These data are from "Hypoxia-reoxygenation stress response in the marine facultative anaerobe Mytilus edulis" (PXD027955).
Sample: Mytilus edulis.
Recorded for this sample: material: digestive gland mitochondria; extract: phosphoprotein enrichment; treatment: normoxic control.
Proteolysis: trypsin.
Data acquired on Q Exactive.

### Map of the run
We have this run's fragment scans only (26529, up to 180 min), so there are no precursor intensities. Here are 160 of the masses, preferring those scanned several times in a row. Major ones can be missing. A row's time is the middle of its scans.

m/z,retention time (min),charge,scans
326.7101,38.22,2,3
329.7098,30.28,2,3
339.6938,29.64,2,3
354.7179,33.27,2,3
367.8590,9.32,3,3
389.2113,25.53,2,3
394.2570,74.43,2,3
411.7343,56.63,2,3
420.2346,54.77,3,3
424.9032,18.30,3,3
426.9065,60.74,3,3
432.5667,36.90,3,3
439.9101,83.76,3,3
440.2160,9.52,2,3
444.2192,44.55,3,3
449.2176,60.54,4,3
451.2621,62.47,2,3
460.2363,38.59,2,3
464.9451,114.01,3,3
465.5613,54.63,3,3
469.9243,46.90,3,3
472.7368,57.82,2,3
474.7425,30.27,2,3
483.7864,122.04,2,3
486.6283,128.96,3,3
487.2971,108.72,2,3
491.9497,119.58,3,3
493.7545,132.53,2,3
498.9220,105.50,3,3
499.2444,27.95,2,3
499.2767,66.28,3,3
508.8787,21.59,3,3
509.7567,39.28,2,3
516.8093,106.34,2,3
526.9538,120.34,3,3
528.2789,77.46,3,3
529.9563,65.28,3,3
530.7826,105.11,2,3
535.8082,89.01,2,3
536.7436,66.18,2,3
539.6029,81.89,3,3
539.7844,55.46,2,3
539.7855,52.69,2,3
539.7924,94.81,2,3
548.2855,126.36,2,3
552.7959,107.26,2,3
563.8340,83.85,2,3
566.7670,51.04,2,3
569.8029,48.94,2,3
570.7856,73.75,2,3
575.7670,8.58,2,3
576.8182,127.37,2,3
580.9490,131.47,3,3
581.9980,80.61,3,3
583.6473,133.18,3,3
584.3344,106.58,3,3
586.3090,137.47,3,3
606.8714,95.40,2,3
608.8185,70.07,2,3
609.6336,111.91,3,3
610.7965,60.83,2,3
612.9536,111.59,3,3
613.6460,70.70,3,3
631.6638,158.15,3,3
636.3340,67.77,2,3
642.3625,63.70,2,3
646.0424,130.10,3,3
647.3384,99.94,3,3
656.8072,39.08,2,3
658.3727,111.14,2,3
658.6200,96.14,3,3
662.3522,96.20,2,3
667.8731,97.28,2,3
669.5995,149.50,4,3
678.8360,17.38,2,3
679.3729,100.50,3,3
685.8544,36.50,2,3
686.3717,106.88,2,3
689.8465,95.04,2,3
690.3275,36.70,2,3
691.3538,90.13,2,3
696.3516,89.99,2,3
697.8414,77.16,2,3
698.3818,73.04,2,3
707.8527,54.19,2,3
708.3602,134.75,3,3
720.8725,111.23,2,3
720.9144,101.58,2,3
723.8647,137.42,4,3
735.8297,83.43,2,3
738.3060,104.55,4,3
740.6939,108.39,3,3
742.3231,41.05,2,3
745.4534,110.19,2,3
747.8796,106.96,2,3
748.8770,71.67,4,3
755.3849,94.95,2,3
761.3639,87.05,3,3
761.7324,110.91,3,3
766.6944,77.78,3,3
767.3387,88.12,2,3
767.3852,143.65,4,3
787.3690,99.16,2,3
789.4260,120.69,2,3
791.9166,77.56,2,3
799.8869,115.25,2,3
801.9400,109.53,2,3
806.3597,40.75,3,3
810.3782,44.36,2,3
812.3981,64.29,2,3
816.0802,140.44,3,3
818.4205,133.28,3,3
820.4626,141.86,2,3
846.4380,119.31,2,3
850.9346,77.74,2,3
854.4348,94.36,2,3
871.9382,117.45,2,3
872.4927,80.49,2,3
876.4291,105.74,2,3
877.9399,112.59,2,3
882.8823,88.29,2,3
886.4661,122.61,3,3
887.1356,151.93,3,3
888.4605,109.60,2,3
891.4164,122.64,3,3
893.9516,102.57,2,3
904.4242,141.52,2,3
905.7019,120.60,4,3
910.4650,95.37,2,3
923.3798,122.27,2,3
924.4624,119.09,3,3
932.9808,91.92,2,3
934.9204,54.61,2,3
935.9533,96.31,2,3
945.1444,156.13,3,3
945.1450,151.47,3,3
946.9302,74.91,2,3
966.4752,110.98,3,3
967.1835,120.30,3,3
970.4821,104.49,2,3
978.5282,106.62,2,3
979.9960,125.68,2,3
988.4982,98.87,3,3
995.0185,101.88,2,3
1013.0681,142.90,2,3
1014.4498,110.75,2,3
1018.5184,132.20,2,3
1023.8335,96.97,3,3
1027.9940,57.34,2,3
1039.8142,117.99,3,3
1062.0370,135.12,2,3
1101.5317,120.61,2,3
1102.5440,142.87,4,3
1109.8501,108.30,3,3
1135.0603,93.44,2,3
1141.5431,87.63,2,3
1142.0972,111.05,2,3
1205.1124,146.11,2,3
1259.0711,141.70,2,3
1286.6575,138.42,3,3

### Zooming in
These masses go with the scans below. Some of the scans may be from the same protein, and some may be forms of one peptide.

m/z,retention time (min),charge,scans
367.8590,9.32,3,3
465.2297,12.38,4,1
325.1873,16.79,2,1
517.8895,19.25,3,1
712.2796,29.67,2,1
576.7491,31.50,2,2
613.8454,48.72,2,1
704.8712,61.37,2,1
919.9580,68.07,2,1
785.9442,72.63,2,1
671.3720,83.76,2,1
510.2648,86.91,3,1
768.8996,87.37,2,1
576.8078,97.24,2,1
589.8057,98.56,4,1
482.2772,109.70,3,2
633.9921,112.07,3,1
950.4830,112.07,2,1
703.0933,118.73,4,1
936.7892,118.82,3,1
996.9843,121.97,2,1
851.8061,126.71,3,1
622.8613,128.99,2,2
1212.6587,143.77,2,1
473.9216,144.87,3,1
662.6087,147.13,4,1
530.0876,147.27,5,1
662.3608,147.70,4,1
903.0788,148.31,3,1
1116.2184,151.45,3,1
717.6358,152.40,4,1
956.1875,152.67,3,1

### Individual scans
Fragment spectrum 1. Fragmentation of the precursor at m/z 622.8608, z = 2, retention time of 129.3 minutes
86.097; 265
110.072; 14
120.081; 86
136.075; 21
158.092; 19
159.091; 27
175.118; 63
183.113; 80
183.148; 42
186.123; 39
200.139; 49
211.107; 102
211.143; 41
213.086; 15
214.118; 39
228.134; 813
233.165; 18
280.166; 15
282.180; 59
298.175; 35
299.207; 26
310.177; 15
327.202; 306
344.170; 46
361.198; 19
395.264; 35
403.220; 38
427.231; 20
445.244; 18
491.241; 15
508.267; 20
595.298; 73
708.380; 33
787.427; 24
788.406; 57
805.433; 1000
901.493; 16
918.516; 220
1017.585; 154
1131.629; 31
Fragment assignments: imm L/I (86.097); imm F (120.081); y1-17 (158.092); imm W (159.091); y1 (175.118); internal LP-28 (183.148); internal NV-28 (186.123); a2 (200.139); b2-17 (211.107); internal LP (211.143); internal NV (214.118); b2 (228.134); internal PLS-18 (280.166); internal PLS (298.175); a3 (299.207); b3-17 (310.177); b3 (327.202); y2-17 (344.170); y2 (361.198); y6^2+ (403.220); internal PLSF (445.244); y3-17 (491.241); y3 (508.267); y4 (595.298); y5 (708.380); y6-18 (787.427); y6-17 (788.406); y6 (805.433); y7-17 (901.493); y7 (918.516); y8 (1017.585); y9 (1131.629)
Peptide candidates:
* LNVLPLSFWR	near certain
From: Leucine-rich repeat-containing protein 59 (MEDL_29533, A0A8S3SCM0)

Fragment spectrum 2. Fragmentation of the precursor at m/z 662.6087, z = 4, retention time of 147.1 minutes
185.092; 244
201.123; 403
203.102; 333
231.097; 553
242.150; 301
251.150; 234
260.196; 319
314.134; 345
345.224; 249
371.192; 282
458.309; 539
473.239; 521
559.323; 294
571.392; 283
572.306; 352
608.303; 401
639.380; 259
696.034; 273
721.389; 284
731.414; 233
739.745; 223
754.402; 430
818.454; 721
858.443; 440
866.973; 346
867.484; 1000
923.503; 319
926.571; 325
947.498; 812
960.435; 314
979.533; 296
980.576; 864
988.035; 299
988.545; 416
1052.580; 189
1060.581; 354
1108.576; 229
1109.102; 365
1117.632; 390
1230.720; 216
Fragment assignments: b2 (201.123); y2 (260.196); internal ELQ (371.192); y9^2+ (559.323); y5 (639.380); y6 (754.402); y14^2+ (866.973); y7 (867.484); y8 (980.576); y16^2+ (988.035); y16^2+ isotope (988.545); y9 (1117.632); y10 (1230.720)
Peptide candidates:
* VTTELQEIC(cam)KDVLHLLDEHLLK at M+1	likely
* VTTELQ(deam)EIC(cam)KDVLHLLDEHLLK	long shot
From: YWHAB_Q_Z (MEDL_691, A0A8S3PR18)

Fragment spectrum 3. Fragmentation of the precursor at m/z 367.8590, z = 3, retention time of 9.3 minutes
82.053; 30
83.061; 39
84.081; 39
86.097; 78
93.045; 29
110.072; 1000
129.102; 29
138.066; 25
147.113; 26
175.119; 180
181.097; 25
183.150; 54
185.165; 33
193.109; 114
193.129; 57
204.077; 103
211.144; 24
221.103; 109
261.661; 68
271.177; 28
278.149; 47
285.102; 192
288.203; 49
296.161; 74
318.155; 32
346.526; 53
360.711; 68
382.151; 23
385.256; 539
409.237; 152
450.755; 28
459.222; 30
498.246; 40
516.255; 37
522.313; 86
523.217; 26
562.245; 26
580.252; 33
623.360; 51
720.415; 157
Fragment assignments: imm L/I (86.097); imm H (110.072); y1 (175.119); internal PI-28 (183.150); y3^2+ (193.129); internal PI (211.144); b2-64 (221.103); y4^2+ (261.661); y2-17 (271.177); internal PPT-18 (278.149); b2 (285.102); y2 (288.203); internal PPT (296.161); b3-64 (318.155); prec-64^3+ (346.526); y6^2+ (360.711); b3 (382.151); y3 (385.256); y7^2+ (409.237); b5-64 (516.255); y4 (522.313); b5-18 (562.245); b5 (580.252); y5 (623.360); y6 (720.415)
Peptide candidates:
* HM(ox)PPTHPIR	near certain
From: YWHAB_Q_Z (MEDL_691, A0A8S3PR18)

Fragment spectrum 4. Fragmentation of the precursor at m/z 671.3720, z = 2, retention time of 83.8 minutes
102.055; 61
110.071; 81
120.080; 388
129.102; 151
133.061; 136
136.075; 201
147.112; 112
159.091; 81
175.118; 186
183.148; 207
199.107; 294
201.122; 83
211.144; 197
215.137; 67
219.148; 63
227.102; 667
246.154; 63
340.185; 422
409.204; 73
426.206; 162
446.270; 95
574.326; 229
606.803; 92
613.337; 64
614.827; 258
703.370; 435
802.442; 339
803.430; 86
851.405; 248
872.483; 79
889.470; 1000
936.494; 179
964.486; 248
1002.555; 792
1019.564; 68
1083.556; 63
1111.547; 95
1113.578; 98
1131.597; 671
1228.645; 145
Fragment assignments: imm E (102.055); y1 (175.118); a2 (183.148); internal PE-28 (199.107); internal LS (201.122); b2 (211.144); internal PE (227.102); y2 (246.154); b3 (340.185); y4 (446.270); y5 (574.326); y11^2+ (614.827); y6 (703.370); y7 (802.442); y8 (889.470); y9 (1002.555); y10-18 (1113.578); y10 (1131.597); y11 (1228.645)
Peptide candidates:
* LPELSVEQSIAR	near certain
From: HLCS (MEDL_61780, A0A8S3V5B8)

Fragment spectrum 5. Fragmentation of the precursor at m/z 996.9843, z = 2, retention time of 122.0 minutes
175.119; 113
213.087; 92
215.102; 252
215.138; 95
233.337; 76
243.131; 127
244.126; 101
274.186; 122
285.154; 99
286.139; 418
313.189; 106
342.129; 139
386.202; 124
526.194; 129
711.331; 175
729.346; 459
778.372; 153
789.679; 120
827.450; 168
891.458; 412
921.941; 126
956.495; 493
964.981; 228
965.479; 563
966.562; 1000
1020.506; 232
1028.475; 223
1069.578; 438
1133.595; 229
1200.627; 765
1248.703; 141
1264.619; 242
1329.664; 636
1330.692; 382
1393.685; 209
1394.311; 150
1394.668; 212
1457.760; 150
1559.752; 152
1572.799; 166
Fragment assignments: y1 (175.119); b2 (215.102); y2 (274.186); b3 (286.139); y3-17 (386.202); b7-18 (711.331); b7 (729.346); y6 (778.372); y7 (891.458); prec-64^2+ (964.981); y8 (1020.506); y9 (1133.595); y10-64 (1200.627); y10 (1264.619); y11-64 (1329.664); y11 (1393.685); y12-64 (1457.760); y13-64 (1572.799)
Peptide candidates:
* VDAADKEMLELVEM(ox)EVR	near certain
From: Elongation factor Tu, mitochondrial (MEDL_8704, A0A8S3QDV1)

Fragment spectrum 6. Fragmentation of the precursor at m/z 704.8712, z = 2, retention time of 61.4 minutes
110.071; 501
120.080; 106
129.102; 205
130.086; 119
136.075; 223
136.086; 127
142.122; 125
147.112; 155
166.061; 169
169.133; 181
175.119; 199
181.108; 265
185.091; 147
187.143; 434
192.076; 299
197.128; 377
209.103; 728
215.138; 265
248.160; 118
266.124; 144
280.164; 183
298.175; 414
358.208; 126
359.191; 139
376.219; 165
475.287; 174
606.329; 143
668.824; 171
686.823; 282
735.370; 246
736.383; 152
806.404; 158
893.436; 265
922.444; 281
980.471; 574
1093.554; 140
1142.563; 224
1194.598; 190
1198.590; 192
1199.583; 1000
Fragment assignments: y1-18 (129.102); y1-17 (130.086); y1 (147.112); a2 (187.143); b2-18 (197.128); b2 (215.138); y2 (248.160); b3-18 (298.175); y3-18 (358.208); y3-17 (359.191); y3 (376.219); y4 (475.287); y5 (606.329); y6 (735.370); y7 (806.404); y8 (893.436); y9 (980.471); y10 (1093.554); y11 (1194.598)
Peptide candidates:
* ITTLSSAEMVQTK	near certain
From: EF-hand domain-containing protein (MEDL_53384, A0A8S3UAI9)

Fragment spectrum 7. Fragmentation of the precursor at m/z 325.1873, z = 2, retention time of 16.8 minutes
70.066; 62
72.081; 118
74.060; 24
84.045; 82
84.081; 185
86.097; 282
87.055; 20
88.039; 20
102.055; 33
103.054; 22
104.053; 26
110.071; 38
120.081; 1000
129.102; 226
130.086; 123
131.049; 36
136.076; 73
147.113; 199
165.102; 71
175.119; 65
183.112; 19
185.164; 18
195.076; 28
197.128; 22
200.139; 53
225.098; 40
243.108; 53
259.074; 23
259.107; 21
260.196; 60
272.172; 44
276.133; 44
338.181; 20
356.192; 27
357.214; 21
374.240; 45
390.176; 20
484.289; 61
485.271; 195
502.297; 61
Fragment assignments: no ion series assigned
Peptide candidates: no reliable match

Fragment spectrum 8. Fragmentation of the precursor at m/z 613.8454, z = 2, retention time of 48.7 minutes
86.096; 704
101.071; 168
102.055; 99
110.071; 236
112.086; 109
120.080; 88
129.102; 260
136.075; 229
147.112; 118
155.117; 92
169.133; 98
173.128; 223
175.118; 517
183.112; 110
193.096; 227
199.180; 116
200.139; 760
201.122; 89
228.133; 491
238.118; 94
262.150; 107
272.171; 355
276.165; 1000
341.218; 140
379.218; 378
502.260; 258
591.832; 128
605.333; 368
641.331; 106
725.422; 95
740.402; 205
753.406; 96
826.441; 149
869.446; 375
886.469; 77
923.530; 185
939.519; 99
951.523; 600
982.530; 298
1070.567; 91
Fragment assignments: imm L/I (86.096); imm E (102.055); imm R-17 (112.086); y1 (175.118); a2 (200.139); b2 (228.133); y2 (276.165); b3 (341.218); y6^2+ (379.218); y4 (502.260); prec-17^2+ (605.333); y5-17 (641.331); b6 (725.422); y6-17 (740.402); y7-17 (869.446); y7 (886.469); a8 (923.530); b8 (951.523); y8-17 (982.530)
Peptide candidates:
* NLIEVRPETR	near certain
From: Sulfide:quinone oxidoreductase, mitochondrial (MEDL_8867, A0A8S3QE95)

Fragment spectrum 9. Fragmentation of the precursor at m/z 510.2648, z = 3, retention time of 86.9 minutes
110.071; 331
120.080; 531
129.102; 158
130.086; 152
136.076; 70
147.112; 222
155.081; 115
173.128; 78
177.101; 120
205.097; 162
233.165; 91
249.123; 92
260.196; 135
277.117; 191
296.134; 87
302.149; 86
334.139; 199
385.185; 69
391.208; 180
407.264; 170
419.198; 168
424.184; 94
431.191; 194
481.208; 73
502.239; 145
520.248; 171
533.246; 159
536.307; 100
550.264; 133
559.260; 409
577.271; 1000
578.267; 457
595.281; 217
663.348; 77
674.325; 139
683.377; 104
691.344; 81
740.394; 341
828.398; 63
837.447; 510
Fragment assignments: imm H (110.071); imm F (120.080); y1-18 (129.102); y1-17 (130.086); y1 (147.112); internal GP (155.081); internal GF-28 (177.101); internal GF (205.097); internal FE-28 (249.123); y2 (260.196); internal FE (277.117); internal HTG (296.134); internal PGF (302.149); internal GFE (334.139); y3 (407.264); b4-18 (419.198); internal FEF (424.184); internal PGFE (431.191); internal GFEF (481.208); b5-18 (520.248); y4 (536.307); b6-18 (577.271); b6 (595.281); y12-17^2+ (663.348); b7-18 (674.325); y5 (683.377); internal PGFEFI (691.344); y6 (740.394); b9-18 (828.398); y7 (837.447)
Peptide candidates:
* EGLHTGPPGFEFIK	near certain
From: Band 7 domain-containing protein (MEDL_3242, A0A8S3PZF0)

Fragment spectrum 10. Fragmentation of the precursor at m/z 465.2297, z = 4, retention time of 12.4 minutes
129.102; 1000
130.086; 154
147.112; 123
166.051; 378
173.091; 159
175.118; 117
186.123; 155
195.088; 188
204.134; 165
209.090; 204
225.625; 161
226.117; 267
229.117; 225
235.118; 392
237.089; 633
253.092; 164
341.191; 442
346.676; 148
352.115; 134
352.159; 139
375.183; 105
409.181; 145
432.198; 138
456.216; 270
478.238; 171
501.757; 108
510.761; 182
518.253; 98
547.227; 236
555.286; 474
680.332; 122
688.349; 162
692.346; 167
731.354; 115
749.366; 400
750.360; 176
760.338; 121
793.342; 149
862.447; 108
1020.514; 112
Fragment assignments: y1-18 (129.102); y1-17 (130.086); y1 (147.112); y2-18 (186.123); internal GH (195.088); y2 (204.134); b2-18 (226.117); internal PH (235.118); internal DH (253.092); y3 (341.191); y6^2+ (346.676); internal HVD (352.159); y7^2+ (375.183); internal GHVD (409.181); y4 (456.216); b4 (478.238); y10-18^2+ (501.757); y10^2+ (510.761); y5 (555.286); y6 (692.346); y7-18 (731.354); y7 (749.366); b14-18^2+ (750.360); y8 (862.447); y10 (1020.514)
Peptide candidates:
* DKPHM(ox)NVGTIGHVDHGK	near certain
From: Elongation factor Tu, mitochondrial (MEDL_8704, A0A8S3QDV1)

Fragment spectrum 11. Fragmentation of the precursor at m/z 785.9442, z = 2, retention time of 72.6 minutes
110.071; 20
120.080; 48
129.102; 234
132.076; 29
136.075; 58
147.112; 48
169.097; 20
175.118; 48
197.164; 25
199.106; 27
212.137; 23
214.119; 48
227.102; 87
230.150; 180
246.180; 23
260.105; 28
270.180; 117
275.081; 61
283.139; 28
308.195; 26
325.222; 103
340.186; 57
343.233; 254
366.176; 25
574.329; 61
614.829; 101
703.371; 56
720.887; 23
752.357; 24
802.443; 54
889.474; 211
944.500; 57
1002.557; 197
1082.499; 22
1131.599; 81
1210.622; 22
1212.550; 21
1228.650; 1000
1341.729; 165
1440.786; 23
Against scan 4, this peptide measures about 229.14 Da heavier. Shared peaks include scan 4's y5, y6, y7, y8, y9, y10, y11 and y11^2+.
Fragment assignments: y1 (175.118); internal PE-28 (199.106); b2-18 (212.137); internal PE (227.102); b2 (230.150); b3-18 (325.222); internal LPE (340.186); b3 (343.233); y5 (574.329); y11^2+ (614.829); y6 (703.371); y7 (802.443); y8 (889.474); y9 (1002.557); y10 (1131.599); y11 (1228.650); y12 (1341.729)
Peptide candidates:
* TKLPELSVEQSIAR	near certain
From: HLCS (MEDL_61780, A0A8S3V5B8)

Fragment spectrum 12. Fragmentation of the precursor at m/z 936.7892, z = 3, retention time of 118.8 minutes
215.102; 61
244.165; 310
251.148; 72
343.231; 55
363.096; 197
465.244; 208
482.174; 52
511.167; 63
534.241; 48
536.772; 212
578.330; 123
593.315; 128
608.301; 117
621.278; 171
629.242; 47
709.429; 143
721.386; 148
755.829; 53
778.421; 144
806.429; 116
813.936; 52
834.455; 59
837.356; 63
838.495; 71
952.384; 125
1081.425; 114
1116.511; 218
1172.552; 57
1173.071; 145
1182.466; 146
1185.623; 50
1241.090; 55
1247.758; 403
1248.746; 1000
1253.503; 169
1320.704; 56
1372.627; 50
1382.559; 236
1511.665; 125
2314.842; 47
Fragment assignments: b2 (215.102); internal LH (251.148); b4 (465.244); b9^2+ (536.772); b5 (578.330); b10^2+ (593.315); y6 (621.278); y14^2+ (755.829); b13^2+ (778.421); b7 (806.429); b14^2+ (813.936); y8 (837.356); y9 (952.384); y10 (1081.425); y21^2+ (1172.552); y11 (1182.466); b10 (1185.623); y22^2+ (1241.090); y12 (1253.503); y13 (1382.559)
Peptide candidates:
* DVLHLLDEHLLKEATEDTDSGNESK	near certain
From: YWHAB_Q_Z (MEDL_691, A0A8S3PR18)

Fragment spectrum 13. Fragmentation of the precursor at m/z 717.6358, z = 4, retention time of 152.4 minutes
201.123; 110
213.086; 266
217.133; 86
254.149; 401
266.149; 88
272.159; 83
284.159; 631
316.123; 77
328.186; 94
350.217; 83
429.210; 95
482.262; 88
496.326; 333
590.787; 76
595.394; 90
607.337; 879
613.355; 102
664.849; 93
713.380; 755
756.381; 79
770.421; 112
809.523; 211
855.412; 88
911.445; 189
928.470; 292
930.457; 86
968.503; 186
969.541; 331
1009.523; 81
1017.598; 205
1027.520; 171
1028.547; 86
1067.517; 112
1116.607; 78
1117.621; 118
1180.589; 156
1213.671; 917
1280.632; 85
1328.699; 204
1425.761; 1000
Fragment assignments: internal TV (201.123); internal PD (213.086); b3-18 (254.149); b3 (272.159); internal SNN (316.123); internal VLD (328.186); internal LVH (350.217); internal LSNN (429.210); b5-18 (482.262); y4 (496.326); y5 (595.394); y10^2+ (607.337); b6 (613.355); y11^2+ (664.849); y12^2+ (713.380); y7 (809.523); b9-17 (911.445); b9 (928.470); y8 (969.541); b10-18 (1009.523); y9 (1116.607); y10 (1213.671); b13 (1328.699); y12 (1425.761)
Peptide candidates:
* ATVLDLSNNVISTLPDPFC(cam)TLVHLVK at M+1	likely
* ATVLDLSNN(deam)VISTLPDPFC(cam)TLVHLVK	long shot
* ATVLDLSN(deam)NVISTLPDPFC(cam)TLVHLVK	long shot
From: Leucine-rich repeat-containing protein 59 (MEDL_29533, A0A8S3SCM0)

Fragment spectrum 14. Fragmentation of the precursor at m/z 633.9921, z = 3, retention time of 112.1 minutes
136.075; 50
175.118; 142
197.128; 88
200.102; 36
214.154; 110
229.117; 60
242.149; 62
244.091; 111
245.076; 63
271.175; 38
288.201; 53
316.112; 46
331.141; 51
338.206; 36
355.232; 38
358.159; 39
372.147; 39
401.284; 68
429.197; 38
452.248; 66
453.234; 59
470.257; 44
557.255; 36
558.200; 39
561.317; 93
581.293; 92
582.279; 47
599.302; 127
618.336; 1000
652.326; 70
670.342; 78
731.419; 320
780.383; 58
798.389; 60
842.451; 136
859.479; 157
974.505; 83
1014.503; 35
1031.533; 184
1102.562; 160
Fragment assignments: y1 (175.118); internal AQ (200.102); a2 (214.154); internal LD (229.117); b2 (242.149); internal DQ (244.091); internal DE (245.076); y2-17 (271.175); y2 (288.201); internal DEA (316.112); internal IGC(cam) (331.141); b3-17 (338.206); b3 (355.232); internal LDE (358.159); internal QAGD (372.147); y3 (401.284); internal LDEA (429.197); b4-18 (452.248); b4-17 (453.234); b4 (470.257); y4 (561.317); b5-18 (581.293); b5-17 (582.279); b5 (599.302); y5 (618.336); b6-18 (652.326); b6 (670.342); y6 (731.419); b7-18 (780.383); b7 (798.389); y7-17 (842.451); y7 (859.479); y8 (974.505); y9-17 (1014.503); y9 (1031.533); y10 (1102.562)
Peptide candidates:
* QILDEAQAGDQIGC(cam)LLR	near certain
From: Elongation factor Tu, mitochondrial (MEDL_8704, A0A8S3QDV1)

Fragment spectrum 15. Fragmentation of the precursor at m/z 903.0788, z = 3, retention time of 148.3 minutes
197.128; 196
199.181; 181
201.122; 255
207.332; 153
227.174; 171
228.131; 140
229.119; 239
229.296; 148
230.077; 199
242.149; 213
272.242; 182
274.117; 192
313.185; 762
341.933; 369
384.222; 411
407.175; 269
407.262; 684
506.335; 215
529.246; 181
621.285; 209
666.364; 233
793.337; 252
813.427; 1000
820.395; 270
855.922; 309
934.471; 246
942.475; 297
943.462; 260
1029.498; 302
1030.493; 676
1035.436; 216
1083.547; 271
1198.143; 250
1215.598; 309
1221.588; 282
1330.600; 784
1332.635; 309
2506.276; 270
Fragment assignments: internal LD-28 (201.122); internal LD (229.119); internal DN (230.077); internal LQ (242.149); internal WS (274.117); b3 (313.185); b4 (384.222); internal FC(cam)V (407.175); y3 (407.262); y4 (506.335); y5 (666.364); y6 (813.427); y7 (942.475); y8 (1029.498); y8 isotope (1030.493); y9 (1215.598); y10 (1330.600)
Peptide candidates:
* ALQALDM(ox)DSDNSVDWSEFC(cam)VFLK at M+1	very likely
From: a variant or close relative of EF-hand domain-containing protein (MEDL_53384, A0A8S3UAI9)

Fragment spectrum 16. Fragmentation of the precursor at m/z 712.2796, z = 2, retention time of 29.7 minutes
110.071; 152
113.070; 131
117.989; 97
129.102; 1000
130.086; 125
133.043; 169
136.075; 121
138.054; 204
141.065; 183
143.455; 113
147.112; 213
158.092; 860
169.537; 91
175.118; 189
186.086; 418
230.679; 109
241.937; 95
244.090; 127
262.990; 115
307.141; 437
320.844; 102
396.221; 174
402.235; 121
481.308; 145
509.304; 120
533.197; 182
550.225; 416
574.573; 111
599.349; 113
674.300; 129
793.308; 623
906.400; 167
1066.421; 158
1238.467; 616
Fragment assignments: y1-18 (129.102); y1-17 (130.086); imm C(cam) (133.043); y1 (147.112); a2 (158.092); b2 (186.086); internal NE (244.090); y2 (307.141); y4-17 (533.197); y4 (550.225); y6 (793.308); y7 (906.400); y8 (1066.421); y10 (1238.467)
Peptide candidates:
* NAGDC(cam)LNENEC(cam)K	near certain
From: Leucine-rich repeat-containing protein 59 (MEDL_29533, A0A8S3SCM0)

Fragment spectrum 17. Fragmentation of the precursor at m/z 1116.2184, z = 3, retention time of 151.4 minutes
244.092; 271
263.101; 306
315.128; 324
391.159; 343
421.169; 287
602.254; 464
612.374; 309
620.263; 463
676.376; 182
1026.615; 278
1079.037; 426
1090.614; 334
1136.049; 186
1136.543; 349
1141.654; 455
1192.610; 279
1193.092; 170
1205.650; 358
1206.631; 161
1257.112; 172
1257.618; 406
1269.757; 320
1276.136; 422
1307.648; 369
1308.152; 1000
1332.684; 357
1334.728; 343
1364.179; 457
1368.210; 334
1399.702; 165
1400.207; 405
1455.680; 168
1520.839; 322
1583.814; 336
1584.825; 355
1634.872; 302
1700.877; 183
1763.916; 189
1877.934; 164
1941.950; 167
Fragment assignments: internal DQA (315.128); internal FDQ (391.159); b4 (421.169); b6-18 (602.254); y5-64 (612.374); b6 (620.263); y5 (676.376); y9 (1090.614); y19^2+ (1136.049); y19^2+ isotope (1136.543); y10-64 (1141.654); y20^2+ (1192.610); y10 (1205.650); y21^2+ (1257.112); y21^2+ isotope (1257.618); y22^2+ (1307.648); y22^2+ isotope (1308.152); y23^2+ (1364.179); y24^2+ (1399.702); y24^2+ isotope (1400.207); y13 (1583.814); y13 isotope (1584.825); y14-64 (1634.872); y15-64 (1763.916); y16 (1941.950)
Peptide candidates:
* SAFDQAITELDTLNEDSYKDSTLIM(ox)QLLR	very likely
From: YWHAB_Q_Z (MEDL_691, A0A8S3PR18)

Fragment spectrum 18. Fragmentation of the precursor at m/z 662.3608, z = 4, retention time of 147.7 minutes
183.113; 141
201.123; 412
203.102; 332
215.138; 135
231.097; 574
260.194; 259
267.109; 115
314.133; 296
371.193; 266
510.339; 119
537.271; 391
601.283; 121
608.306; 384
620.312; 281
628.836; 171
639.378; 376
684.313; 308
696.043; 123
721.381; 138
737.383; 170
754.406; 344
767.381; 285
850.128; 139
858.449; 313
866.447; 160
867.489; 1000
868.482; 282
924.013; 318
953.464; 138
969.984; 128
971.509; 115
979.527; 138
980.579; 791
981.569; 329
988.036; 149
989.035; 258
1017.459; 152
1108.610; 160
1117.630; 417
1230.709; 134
Fragment assignments: b2-18 (183.113); b2 (201.123); internal TT (203.102); internal TE (231.097); y2 (260.194); internal EH (267.109); internal ELQ (371.193); y4 (510.339); y5 (639.378); y6-17 (737.383); y6 (754.406); y14-17^2+ (858.449); y7 (867.489); y16-17^2+ (979.527); y8 (980.579); y16^2+ (988.036); y18^2+ (1108.610); y9 (1117.630); y10 (1230.709)
Peptide candidates:
* VTTELQEIC(cam)KDVLHLLDEHLLK	near certain
From: YWHAB_Q_Z (MEDL_691, A0A8S3PR18)

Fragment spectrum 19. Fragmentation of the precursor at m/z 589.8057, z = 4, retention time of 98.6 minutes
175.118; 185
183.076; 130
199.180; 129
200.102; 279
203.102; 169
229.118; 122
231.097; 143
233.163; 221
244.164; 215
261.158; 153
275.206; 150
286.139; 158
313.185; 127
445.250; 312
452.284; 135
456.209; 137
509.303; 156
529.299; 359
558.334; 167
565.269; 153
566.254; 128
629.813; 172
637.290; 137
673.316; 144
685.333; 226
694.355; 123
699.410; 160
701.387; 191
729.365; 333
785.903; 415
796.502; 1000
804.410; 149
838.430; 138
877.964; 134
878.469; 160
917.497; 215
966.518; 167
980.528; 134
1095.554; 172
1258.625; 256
Fragment assignments: y2 (275.206); internal QAI (313.185); b5-18 (456.209); y4 (509.303); y10^2+ (629.813); b7 (673.316); y11-17^2+ (685.333); y12^2+ (729.365); y13^2+ (785.903); y7 (838.430); y15^2+ (877.964); y15^2+ isotope (878.469); y8 (966.518); y9 (1095.554); y10 (1258.625)
Peptide candidates:
* ATTEAQAIIAQYEKEAEAYKK	near certain
From: Band 7 domain-containing protein (MEDL_3242, A0A8S3PZF0)

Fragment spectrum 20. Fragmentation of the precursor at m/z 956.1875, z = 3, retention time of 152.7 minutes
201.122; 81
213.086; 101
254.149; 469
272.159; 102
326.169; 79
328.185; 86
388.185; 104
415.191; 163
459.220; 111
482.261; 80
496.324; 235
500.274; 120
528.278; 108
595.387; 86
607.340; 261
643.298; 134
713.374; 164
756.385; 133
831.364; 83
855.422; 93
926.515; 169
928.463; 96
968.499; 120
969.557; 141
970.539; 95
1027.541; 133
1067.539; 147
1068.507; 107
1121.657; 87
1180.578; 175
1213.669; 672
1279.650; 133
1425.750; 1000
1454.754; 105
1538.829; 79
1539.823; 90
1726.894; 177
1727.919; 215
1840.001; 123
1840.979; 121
Fragment assignments: internal TV (201.122); internal PD (213.086); b3-18 (254.149); b3 (272.159); internal LPD (326.169); internal VLD (328.185); internal SNNV (415.191); b5-18 (482.261); y4 (496.324); b5 (500.274); y5 (595.387); y10^2+ (607.340); y12^2+ (713.374); b9 (928.463); y8 (969.557); b10 (1027.541); y10 (1213.669); y12 (1425.750); b15 (1538.829); b15 isotope (1539.823); y15 (1726.894); y16 (1840.001)
Peptide candidates:
* ATVLDLSNNVISTLPDPFC(cam)TLVHLVK	very likely
From: Leucine-rich repeat-containing protein 59 (MEDL_29533, A0A8S3SCM0)

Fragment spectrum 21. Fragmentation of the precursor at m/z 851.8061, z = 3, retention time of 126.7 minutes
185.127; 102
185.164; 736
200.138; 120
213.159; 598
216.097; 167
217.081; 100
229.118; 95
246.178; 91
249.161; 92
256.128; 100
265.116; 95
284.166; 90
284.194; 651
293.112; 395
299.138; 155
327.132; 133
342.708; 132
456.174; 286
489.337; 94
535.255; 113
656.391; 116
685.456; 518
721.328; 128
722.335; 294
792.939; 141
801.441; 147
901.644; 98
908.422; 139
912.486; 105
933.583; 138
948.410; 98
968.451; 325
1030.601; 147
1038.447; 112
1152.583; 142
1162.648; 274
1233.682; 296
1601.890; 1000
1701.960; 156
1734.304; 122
Fragment assignments: internal IA (185.127); a2 (185.164); b2 (213.159); internal DT (217.081); internal EV (229.118); internal PAS (256.128); internal YE-28 (265.116); b3 (284.194); internal YE (293.112); internal YY-28 (299.138); internal YY (327.132); internal YYE (456.174); y4 (489.337); y6 (685.456); y15-17^2+ (792.939); y15^2+ (801.441); y8 (933.583); y9-18 (1030.601); y10 (1162.648); y11 (1233.682); y15 (1601.890)
Peptide candidates:
* VIALYYEVPASLANDTFPVTLKK at M+1	very likely
From: Glutathione S-transferase omega (MEDL_40796, A0A8S3TAG4)

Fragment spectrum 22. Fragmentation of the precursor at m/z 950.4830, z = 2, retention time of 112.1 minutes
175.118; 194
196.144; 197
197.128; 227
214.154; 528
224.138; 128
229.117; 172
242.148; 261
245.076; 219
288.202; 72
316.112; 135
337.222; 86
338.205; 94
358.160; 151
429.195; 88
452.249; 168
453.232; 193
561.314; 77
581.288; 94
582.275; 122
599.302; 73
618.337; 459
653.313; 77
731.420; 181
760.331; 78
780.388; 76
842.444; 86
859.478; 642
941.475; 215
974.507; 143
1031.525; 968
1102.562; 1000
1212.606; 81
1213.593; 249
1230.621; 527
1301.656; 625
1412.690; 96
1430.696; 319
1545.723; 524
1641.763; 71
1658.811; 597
The same neutral mass as scan 14, in a different charge state and at about the same time. Recurring here: that scan's y2, y4, y5, y6, y7, y8, y9 and y10.
Fragment assignments: y1 (175.118); a2 (214.154); b2-18 (224.138); internal LD (229.117); b2 (242.148); internal DE (245.076); y2 (288.202); internal DEA (316.112); b3-18 (337.222); b3-17 (338.205); internal LDE (358.160); internal LDEA (429.195); b4-18 (452.249); b4-17 (453.232); y4 (561.314); b5-18 (581.288); b5-17 (582.275); b5 (599.302); y5 (618.337); b6-17 (653.313); y6 (731.420); b7-18 (780.388); y7-17 (842.444); y7 (859.478); prec-18^2+ (941.475); y8 (974.507); y9 (1031.525); y10 (1102.562); y11-18 (1212.606); y11-17 (1213.593); y11 (1230.621); y12 (1301.656); y13-18 (1412.690); y13 (1430.696); y14 (1545.723); y15 (1658.811)
Peptide candidates:
* QILDEAQAGDQIGC(cam)LLR	near certain
From: Elongation factor Tu, mitochondrial (MEDL_8704, A0A8S3QDV1)

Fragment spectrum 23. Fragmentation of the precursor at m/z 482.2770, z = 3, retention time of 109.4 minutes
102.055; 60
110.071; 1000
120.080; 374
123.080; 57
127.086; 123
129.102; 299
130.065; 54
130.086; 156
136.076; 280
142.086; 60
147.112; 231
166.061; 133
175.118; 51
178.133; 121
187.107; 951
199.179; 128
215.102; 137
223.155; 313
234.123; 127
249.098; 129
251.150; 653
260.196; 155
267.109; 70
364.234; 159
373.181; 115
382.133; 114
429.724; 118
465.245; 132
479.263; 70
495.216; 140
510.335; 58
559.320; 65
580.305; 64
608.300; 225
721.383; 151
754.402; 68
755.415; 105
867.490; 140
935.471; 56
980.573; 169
Relative to scan 18, the neutral mass is about 1201.60 Da lighter. Recurring here: scan 18's y2, y4, y6, y7 and y8.
Fragment assignments: imm E (102.055); imm H (110.071); y1-18 (129.102); y1-17 (130.086); y1 (147.112); a2 (187.107); b2 (215.102); internal LH-28 (223.155); internal EH-18 (249.098); internal LH (251.150); y2 (260.196); internal EH (267.109); internal LHL (364.234); internal DEH (382.133); b4 (465.245); internal HLLD (479.263); internal LDEH (495.216); y4 (510.335); y9^2+ (559.320); y6 (754.402); y7 (867.490); b8 (935.471); y8 (980.573)
Peptide candidates:
* DVLHLLDEHLLK	near certain
From: YWHAB_Q_Z (MEDL_691, A0A8S3PR18)

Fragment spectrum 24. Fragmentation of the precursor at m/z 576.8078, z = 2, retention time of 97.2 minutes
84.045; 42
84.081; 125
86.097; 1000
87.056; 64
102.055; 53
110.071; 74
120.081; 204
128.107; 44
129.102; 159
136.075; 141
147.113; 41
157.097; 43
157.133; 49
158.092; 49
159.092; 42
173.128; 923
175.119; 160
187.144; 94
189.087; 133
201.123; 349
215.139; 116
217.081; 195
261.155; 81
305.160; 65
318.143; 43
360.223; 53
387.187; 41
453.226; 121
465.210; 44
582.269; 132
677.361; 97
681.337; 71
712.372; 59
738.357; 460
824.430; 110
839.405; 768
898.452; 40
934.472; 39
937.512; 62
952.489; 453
Fragment assignments: imm E-18 (84.045); imm L/I (86.097); imm E (102.055); imm F (120.081); internal GV-28 (129.102); internal GV (157.097); y1-17 (158.092); a2 (173.128); y1 (175.119); internal IT-28 (187.144); b2 (201.123); internal IT (215.139); y2-17 (305.160); internal TGVE (387.187); y3 (453.226); y4 (582.269); y5 (681.337); y6 (738.357); y7 (839.405); y8-18 (934.472); y8 (952.489)
Peptide candidates:
* SIITGVEMFR	near certain
From: Elongation factor Tu, mitochondrial (MEDL_8704, A0A8S3QDV1)

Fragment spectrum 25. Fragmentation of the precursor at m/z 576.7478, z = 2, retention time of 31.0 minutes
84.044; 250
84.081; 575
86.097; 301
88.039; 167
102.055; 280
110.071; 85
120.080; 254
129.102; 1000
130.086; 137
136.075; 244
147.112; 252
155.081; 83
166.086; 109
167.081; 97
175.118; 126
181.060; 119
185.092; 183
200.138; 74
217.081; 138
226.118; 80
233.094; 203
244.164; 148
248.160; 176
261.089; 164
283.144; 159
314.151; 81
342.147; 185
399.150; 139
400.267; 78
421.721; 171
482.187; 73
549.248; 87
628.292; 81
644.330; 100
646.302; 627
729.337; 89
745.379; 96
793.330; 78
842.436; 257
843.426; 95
Fragment assignments: imm E-18 (84.044); imm K-17 (84.081); imm D (88.039); a1 (102.055); y1-18 (129.102); y1-17 (130.086); y1 (147.112); a2 (233.094); y2 (248.160); b2 (261.089); b3-18 (342.147); internal PGED (399.150); y5 (549.248); y6-18 (628.292); y6 (646.302); y7-64 (729.337); y7 (793.330)
Peptide candidates:
* EMVM(ox)PGEDTK	near certain
From: Elongation factor Tu, mitochondrial (MEDL_8704, A0A8S3QDV1)

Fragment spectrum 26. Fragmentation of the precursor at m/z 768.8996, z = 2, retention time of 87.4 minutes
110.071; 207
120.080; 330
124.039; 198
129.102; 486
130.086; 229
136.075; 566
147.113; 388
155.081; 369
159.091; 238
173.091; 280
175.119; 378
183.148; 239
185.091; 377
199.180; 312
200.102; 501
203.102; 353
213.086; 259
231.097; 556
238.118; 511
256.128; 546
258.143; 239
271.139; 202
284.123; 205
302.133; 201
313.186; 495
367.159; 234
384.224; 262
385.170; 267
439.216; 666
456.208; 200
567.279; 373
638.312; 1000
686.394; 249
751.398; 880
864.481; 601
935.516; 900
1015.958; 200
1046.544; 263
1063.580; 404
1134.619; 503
Fragment assignments: y1-18 (129.102); y1-17 (130.086); imm Y (136.075); y1 (147.113); b2-18 (155.081); b2 (173.091); internal TT-18 (185.091); internal AQ (200.102); internal TT (203.102); internal TE-18 (213.086); internal TE (231.097); b3-18 (256.128); y2-18 (258.143); internal AQA (271.139); internal TEA-18 (284.123); internal TEA (302.133); internal QAI (313.186); internal AQAI (384.224); b4-18 (385.170); y3 (439.216); b5-18 (456.208); y4 (567.279); y5 (638.312); y6 (751.398); y7 (864.481); y8 (935.516); y9-17 (1046.544); y9 (1063.580); y10 (1134.619)
Peptide candidates:
* ATTEAQAIIAQYEK	near certain
From: Band 7 domain-containing protein (MEDL_3242, A0A8S3PZF0)

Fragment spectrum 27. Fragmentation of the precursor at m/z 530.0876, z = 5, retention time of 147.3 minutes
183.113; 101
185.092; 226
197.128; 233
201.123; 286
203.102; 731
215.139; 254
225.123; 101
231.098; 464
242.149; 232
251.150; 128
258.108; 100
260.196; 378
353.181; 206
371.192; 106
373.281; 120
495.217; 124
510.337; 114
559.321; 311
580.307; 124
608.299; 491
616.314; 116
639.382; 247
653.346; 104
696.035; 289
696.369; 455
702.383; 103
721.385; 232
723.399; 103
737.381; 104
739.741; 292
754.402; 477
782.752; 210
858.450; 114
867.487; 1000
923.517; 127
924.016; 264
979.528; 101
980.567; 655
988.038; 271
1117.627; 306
Same neutral mass as scan 18, at another charge and at about the same time. The peaks in common include that scan's y2, y4, y5, y6, y7, y8, y9 and y16^2+.
Fragment assignments: b2-18 (183.113); internal TT-18 (185.092); b2 (201.123); internal TT (203.102); internal TE (231.098); internal LQ (242.149); internal LH (251.150); internal QE (258.108); y2 (260.196); internal ELQ-18 (353.181); internal ELQ (371.192); y3 (373.281); internal LDEH (495.217); y4 (510.337); y9^2+ (559.321); y5 (639.382); y6-17 (737.381); y6 (754.402); y14-17^2+ (858.450); y7 (867.487); y15^2+ (923.517); y15^2+ isotope (924.016); y16-17^2+ (979.528); y8 (980.567); y16^2+ (988.038); y9 (1117.627)
Peptide candidates:
* VTTELQEIC(cam)KDVLHLLDEHLLK	near certain
From: YWHAB_Q_Z (MEDL_691, A0A8S3PR18)

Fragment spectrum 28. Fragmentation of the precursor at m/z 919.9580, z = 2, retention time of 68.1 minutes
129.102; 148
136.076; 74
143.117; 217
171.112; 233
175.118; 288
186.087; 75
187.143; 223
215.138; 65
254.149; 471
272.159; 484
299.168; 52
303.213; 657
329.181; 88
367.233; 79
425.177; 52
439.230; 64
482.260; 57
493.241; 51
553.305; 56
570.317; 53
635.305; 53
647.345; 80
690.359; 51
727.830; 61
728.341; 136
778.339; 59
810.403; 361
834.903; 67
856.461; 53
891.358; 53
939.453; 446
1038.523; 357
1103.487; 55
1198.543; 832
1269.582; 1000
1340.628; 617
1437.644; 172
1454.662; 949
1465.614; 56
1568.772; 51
Fragment assignments: imm Y (136.076); a2 (143.117); b2 (171.112); y1 (175.118); internal NA (186.087); internal IT-28 (187.143); internal IT (215.138); b3-18 (254.149); b3 (272.159); internal INA (299.168); y2 (303.213); internal TIN (329.181); b4-18 (367.233); b5-17 (482.260); b6-17 (553.305); b6 (570.317); y10^2+ (635.305); y5 (647.345); y12^2+ (727.830); y6 (810.403); y14^2+ (834.903); y7 (939.453); y8 (1038.523); y9 (1198.543); y10 (1269.582); y11 (1340.628); y12-17 (1437.644); y12 (1454.662)
Peptide candidates:
* GITINAAC(cam)VEYQTDKR	near certain
From: Elongation factor Tu, mitochondrial (MEDL_8704, A0A8S3QDV1)

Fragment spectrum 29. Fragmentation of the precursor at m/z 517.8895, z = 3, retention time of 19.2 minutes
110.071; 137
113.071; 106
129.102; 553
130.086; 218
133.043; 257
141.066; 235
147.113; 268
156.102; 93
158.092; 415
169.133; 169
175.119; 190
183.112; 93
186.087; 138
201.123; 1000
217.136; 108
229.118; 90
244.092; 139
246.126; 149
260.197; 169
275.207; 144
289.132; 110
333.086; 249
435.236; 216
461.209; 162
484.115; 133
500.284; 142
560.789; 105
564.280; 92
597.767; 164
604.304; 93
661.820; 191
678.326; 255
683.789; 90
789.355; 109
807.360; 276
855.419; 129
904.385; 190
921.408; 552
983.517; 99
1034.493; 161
Compared with scan 16, the neutral mass is about 128.10 Da heavier. Shared peaks include that scan's b2 and y1. Shifted by that mass: that scan's y2 to 435.236 (y3 here), y4 to 678.326 (y5 here), y6 to 921.408 (y7 here), y7 to 1034.493 (y8 here).
Fragment assignments: y1-18 (129.102); y1-17 (130.086); imm C(cam) (133.043); y1 (147.113); a2 (158.092); b2 (186.087); internal NE (244.092); y2 (275.207); internal C(cam)K (289.132); internal GDC(cam) (333.086); y3 (435.236); y7^2+ (461.209); y4 (564.280); y9^2+ (597.767); y5 (678.326); y11^2+ (683.789); y6-18 (789.355); y6 (807.360); y7-17 (904.385); y7 (921.408); y8 (1034.493)
Peptide candidates:
* NAGDC(cam)LNENEC(cam)KK	near certain
From: Leucine-rich repeat-containing protein 59 (MEDL_29533, A0A8S3SCM0)

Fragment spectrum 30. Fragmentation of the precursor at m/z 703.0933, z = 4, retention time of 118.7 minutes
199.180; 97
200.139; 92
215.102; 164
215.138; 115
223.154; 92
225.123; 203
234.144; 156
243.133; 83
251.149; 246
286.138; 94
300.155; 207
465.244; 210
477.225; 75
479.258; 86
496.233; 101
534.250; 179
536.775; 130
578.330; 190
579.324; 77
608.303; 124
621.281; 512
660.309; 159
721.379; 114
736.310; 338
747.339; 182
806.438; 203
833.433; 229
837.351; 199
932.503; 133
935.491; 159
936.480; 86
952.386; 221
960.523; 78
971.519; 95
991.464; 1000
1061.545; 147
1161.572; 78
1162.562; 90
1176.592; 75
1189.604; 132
Fragment assignments: b2 (215.102); y2 (234.144); b4 (465.244); y4 (477.225); internal HLLD (479.258); y5 (534.250); b9^2+ (536.775); b5 (578.330); y6 (621.281); y7 (736.310); b7 (806.438); y8 (837.351); b8 (935.491); y9 (952.386)
Peptide candidates:
* DVLHLLDEHLLKEATEDTDSGNESK at M+1	near certain
From: YWHAB_Q_Z (MEDL_691, A0A8S3PR18)

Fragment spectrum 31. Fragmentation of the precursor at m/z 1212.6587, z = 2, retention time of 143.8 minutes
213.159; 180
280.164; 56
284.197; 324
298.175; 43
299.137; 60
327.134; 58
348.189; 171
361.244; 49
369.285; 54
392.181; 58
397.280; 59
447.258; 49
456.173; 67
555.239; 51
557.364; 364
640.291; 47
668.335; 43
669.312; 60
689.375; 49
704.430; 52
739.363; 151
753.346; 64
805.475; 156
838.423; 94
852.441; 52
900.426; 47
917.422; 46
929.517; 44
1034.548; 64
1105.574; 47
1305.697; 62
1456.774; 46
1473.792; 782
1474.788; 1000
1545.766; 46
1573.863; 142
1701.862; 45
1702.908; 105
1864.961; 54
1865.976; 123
Fragment assignments: b2 (213.159); internal PVT-18 (280.164); b3 (284.197); internal PVT (298.175); internal YY-28 (299.137); internal YY (327.134); internal ALY (348.189); y3 (361.244); a4 (369.285); internal YEV (392.181); b4 (397.280); internal YYE (456.173); internal YYEV (555.239); y5 (557.364); y6 (704.430); y7 (805.475); b7 (852.441); y9 (1034.548); y10 (1105.574); y12 (1305.697); y14-17 (1456.774); y14 (1473.792); y14 isotope (1474.788); y17 (1864.961)
Peptide candidates:
* VIALYYEVPASLANDTFPVTLK	near certain
From: Glutathione S-transferase omega (MEDL_40796, A0A8S3TAG4)

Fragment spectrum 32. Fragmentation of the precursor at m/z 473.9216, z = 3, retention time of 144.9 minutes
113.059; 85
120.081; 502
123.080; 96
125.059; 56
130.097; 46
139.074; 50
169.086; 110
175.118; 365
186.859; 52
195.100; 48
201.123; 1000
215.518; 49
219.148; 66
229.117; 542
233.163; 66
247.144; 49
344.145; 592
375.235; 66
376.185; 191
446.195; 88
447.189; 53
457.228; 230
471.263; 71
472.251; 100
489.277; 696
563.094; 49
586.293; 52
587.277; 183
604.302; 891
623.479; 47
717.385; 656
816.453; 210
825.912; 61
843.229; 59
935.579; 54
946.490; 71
Fragment assignments: imm F (120.081); y1 (175.118); a2 (201.123); internal FV-28 (219.148); b2 (229.117); internal FV (247.144); b3 (344.145); y3 (375.235); internal DLF (376.185); b4 (457.228); y4-18 (471.263); y4-17 (472.251); y4 (489.277); y5-17 (587.277); b5 (604.302); y6 (717.385); b7 (816.453); y8-17 (946.490)
Peptide candidates:
* DLDLFVLDNSIR	near certain
From: EF-hand domain-containing protein (MEDL_53384, A0A8S3UAI9)

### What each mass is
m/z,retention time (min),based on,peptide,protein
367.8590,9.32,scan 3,HM(ox)PPTHPIR,YWHAB_Q_Z (A0A8S3PR18)
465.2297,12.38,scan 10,DKPHM(ox)NVGTIGHVDHGK,"Elongation factor Tu, mitochondrial (A0A8S3QDV1)"
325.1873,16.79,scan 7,not assigned,-
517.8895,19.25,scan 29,NAGDC(cam)LNENEC(cam)KK,Leucine-rich repeat-containing protein 59 (A0A8S3SCM0)
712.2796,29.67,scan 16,NAGDC(cam)LNENEC(cam)K,Leucine-rich repeat-containing protein 59 (A0A8S3SCM0)
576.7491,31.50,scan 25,EMVM(ox)PGEDTK,"Elongation factor Tu, mitochondrial (A0A8S3QDV1)"
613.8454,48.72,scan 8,NLIEVRPETR,"Sulfide:quinone oxidoreductase, mitochondrial (A0A8S3QE95)"
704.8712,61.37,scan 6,ITTLSSAEMVQTK,EF-hand domain-containing protein (A0A8S3UAI9)
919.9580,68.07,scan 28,GITINAAC(cam)VEYQTDKR,"Elongation factor Tu, mitochondrial (A0A8S3QDV1)"
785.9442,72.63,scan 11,TKLPELSVEQSIAR,HLCS (A0A8S3V5B8)
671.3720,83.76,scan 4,LPELSVEQSIAR,HLCS (A0A8S3V5B8)
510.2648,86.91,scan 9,EGLHTGPPGFEFIK,Band 7 domain-containing protein (A0A8S3PZF0)
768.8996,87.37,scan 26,ATTEAQAIIAQYEK,Band 7 domain-containing protein (A0A8S3PZF0)
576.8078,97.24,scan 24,SIITGVEMFR,"Elongation factor Tu, mitochondrial (A0A8S3QDV1)"
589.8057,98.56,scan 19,ATTEAQAIIAQYEKEAEAYKK,Band 7 domain-containing protein (A0A8S3PZF0)
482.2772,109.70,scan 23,DVLHLLDEHLLK,YWHAB_Q_Z (A0A8S3PR18)
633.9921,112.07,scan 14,QILDEAQAGDQIGC(cam)LLR,"Elongation factor Tu, mitochondrial (A0A8S3QDV1)"
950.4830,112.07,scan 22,QILDEAQAGDQIGC(cam)LLR,"Elongation factor Tu, mitochondrial (A0A8S3QDV1)"
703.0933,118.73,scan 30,DVLHLLDEHLLKEATEDTDSGNESK at M+1,YWHAB_Q_Z (A0A8S3PR18)
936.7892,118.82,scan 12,DVLHLLDEHLLKEATEDTDSGNESK,YWHAB_Q_Z (A0A8S3PR18)
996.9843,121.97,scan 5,VDAADKEMLELVEM(ox)EVR,"Elongation factor Tu, mitochondrial (A0A8S3QDV1)"
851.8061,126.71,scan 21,VIALYYEVPASLANDTFPVTLKK at M+1,Glutathione S-transferase omega (A0A8S3TAG4)
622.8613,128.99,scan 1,LNVLPLSFWR,Leucine-rich repeat-containing protein 59 (A0A8S3SCM0)
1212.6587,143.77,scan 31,VIALYYEVPASLANDTFPVTLK,Glutathione S-transferase omega (A0A8S3TAG4)
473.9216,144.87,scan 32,DLDLFVLDNSIR,EF-hand domain-containing protein (A0A8S3UAI9)
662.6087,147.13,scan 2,VTTELQEIC(cam)KDVLHLLDEHLLK at M+1 (uncertain),YWHAB_Q_Z (A0A8S3PR18)
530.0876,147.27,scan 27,VTTELQEIC(cam)KDVLHLLDEHLLK,YWHAB_Q_Z (A0A8S3PR18)
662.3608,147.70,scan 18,VTTELQEIC(cam)KDVLHLLDEHLLK,YWHAB_Q_Z (A0A8S3PR18)
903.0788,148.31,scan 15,ALQALDM(ox)DSDNSVDWSEFC(cam)VFLK at M+1,a variant or close relative of EF-hand domain-containing protein (A0A8S3UAI9)
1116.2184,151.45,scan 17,SAFDQAITELDTLNEDSYKDSTLIM(ox)QLLR,YWHAB_Q_Z (A0A8S3PR18)
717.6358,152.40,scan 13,ATVLDLSNNVISTLPDPFC(cam)TLVHLVK at M+1 (uncertain),Leucine-rich repeat-containing protein 59 (A0A8S3SCM0)
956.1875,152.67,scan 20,ATVLDLSNNVISTLPDPFC(cam)TLVHLVK,Leucine-rich repeat-containing protein 59 (A0A8S3SCM0)

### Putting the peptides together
- Scans 1, 13, 16, 20 and 29: 4 peptides of Leucine-rich repeat-containing protein 59 (MEDL_29533, A0A8S3SCM0). These scans cover residues 36-61, 92-101 and 122-134 of its 291 residues.
- Scans 2, 3, 12, 17, 18, 23, 27 and 30: 5 peptides of YWHAB_Q_Z (MEDL_691, A0A8S3PR18). These scans cover residues 93-127, 174-182 and 209-237 of its 260 residues.
- Scans 4 and 11: 2 peptides of HLCS (MEDL_61780, A0A8S3V5B8). These scans cover residues 88-101 of its 186 residues.
- Scans 5, 10, 14, 22, 24, 25 and 28: 6 peptides of Elongation factor Tu, mitochondrial (MEDL_8704, A0A8S3QDV1). These scans cover residues 69-85, 120-135, 198-214, 315-341 and 409-418 of its 481 residues.
- Scans 6, 15 and 32: 3 peptides of EF-hand domain-containing protein (MEDL_53384, A0A8S3UAI9) or of its close relatives.
- Scans 9, 19 and 26: 3 peptides of Band 7 domain-containing protein (MEDL_3242, A0A8S3PZF0). These scans cover residues 55-68 and 240-260 of its 298 residues.
- Scans 21 and 31: 2 peptides of Glutathione S-transferase omega (MEDL_40796, A0A8S3TAG4). These scans cover residues 133-155 of its 259 residues.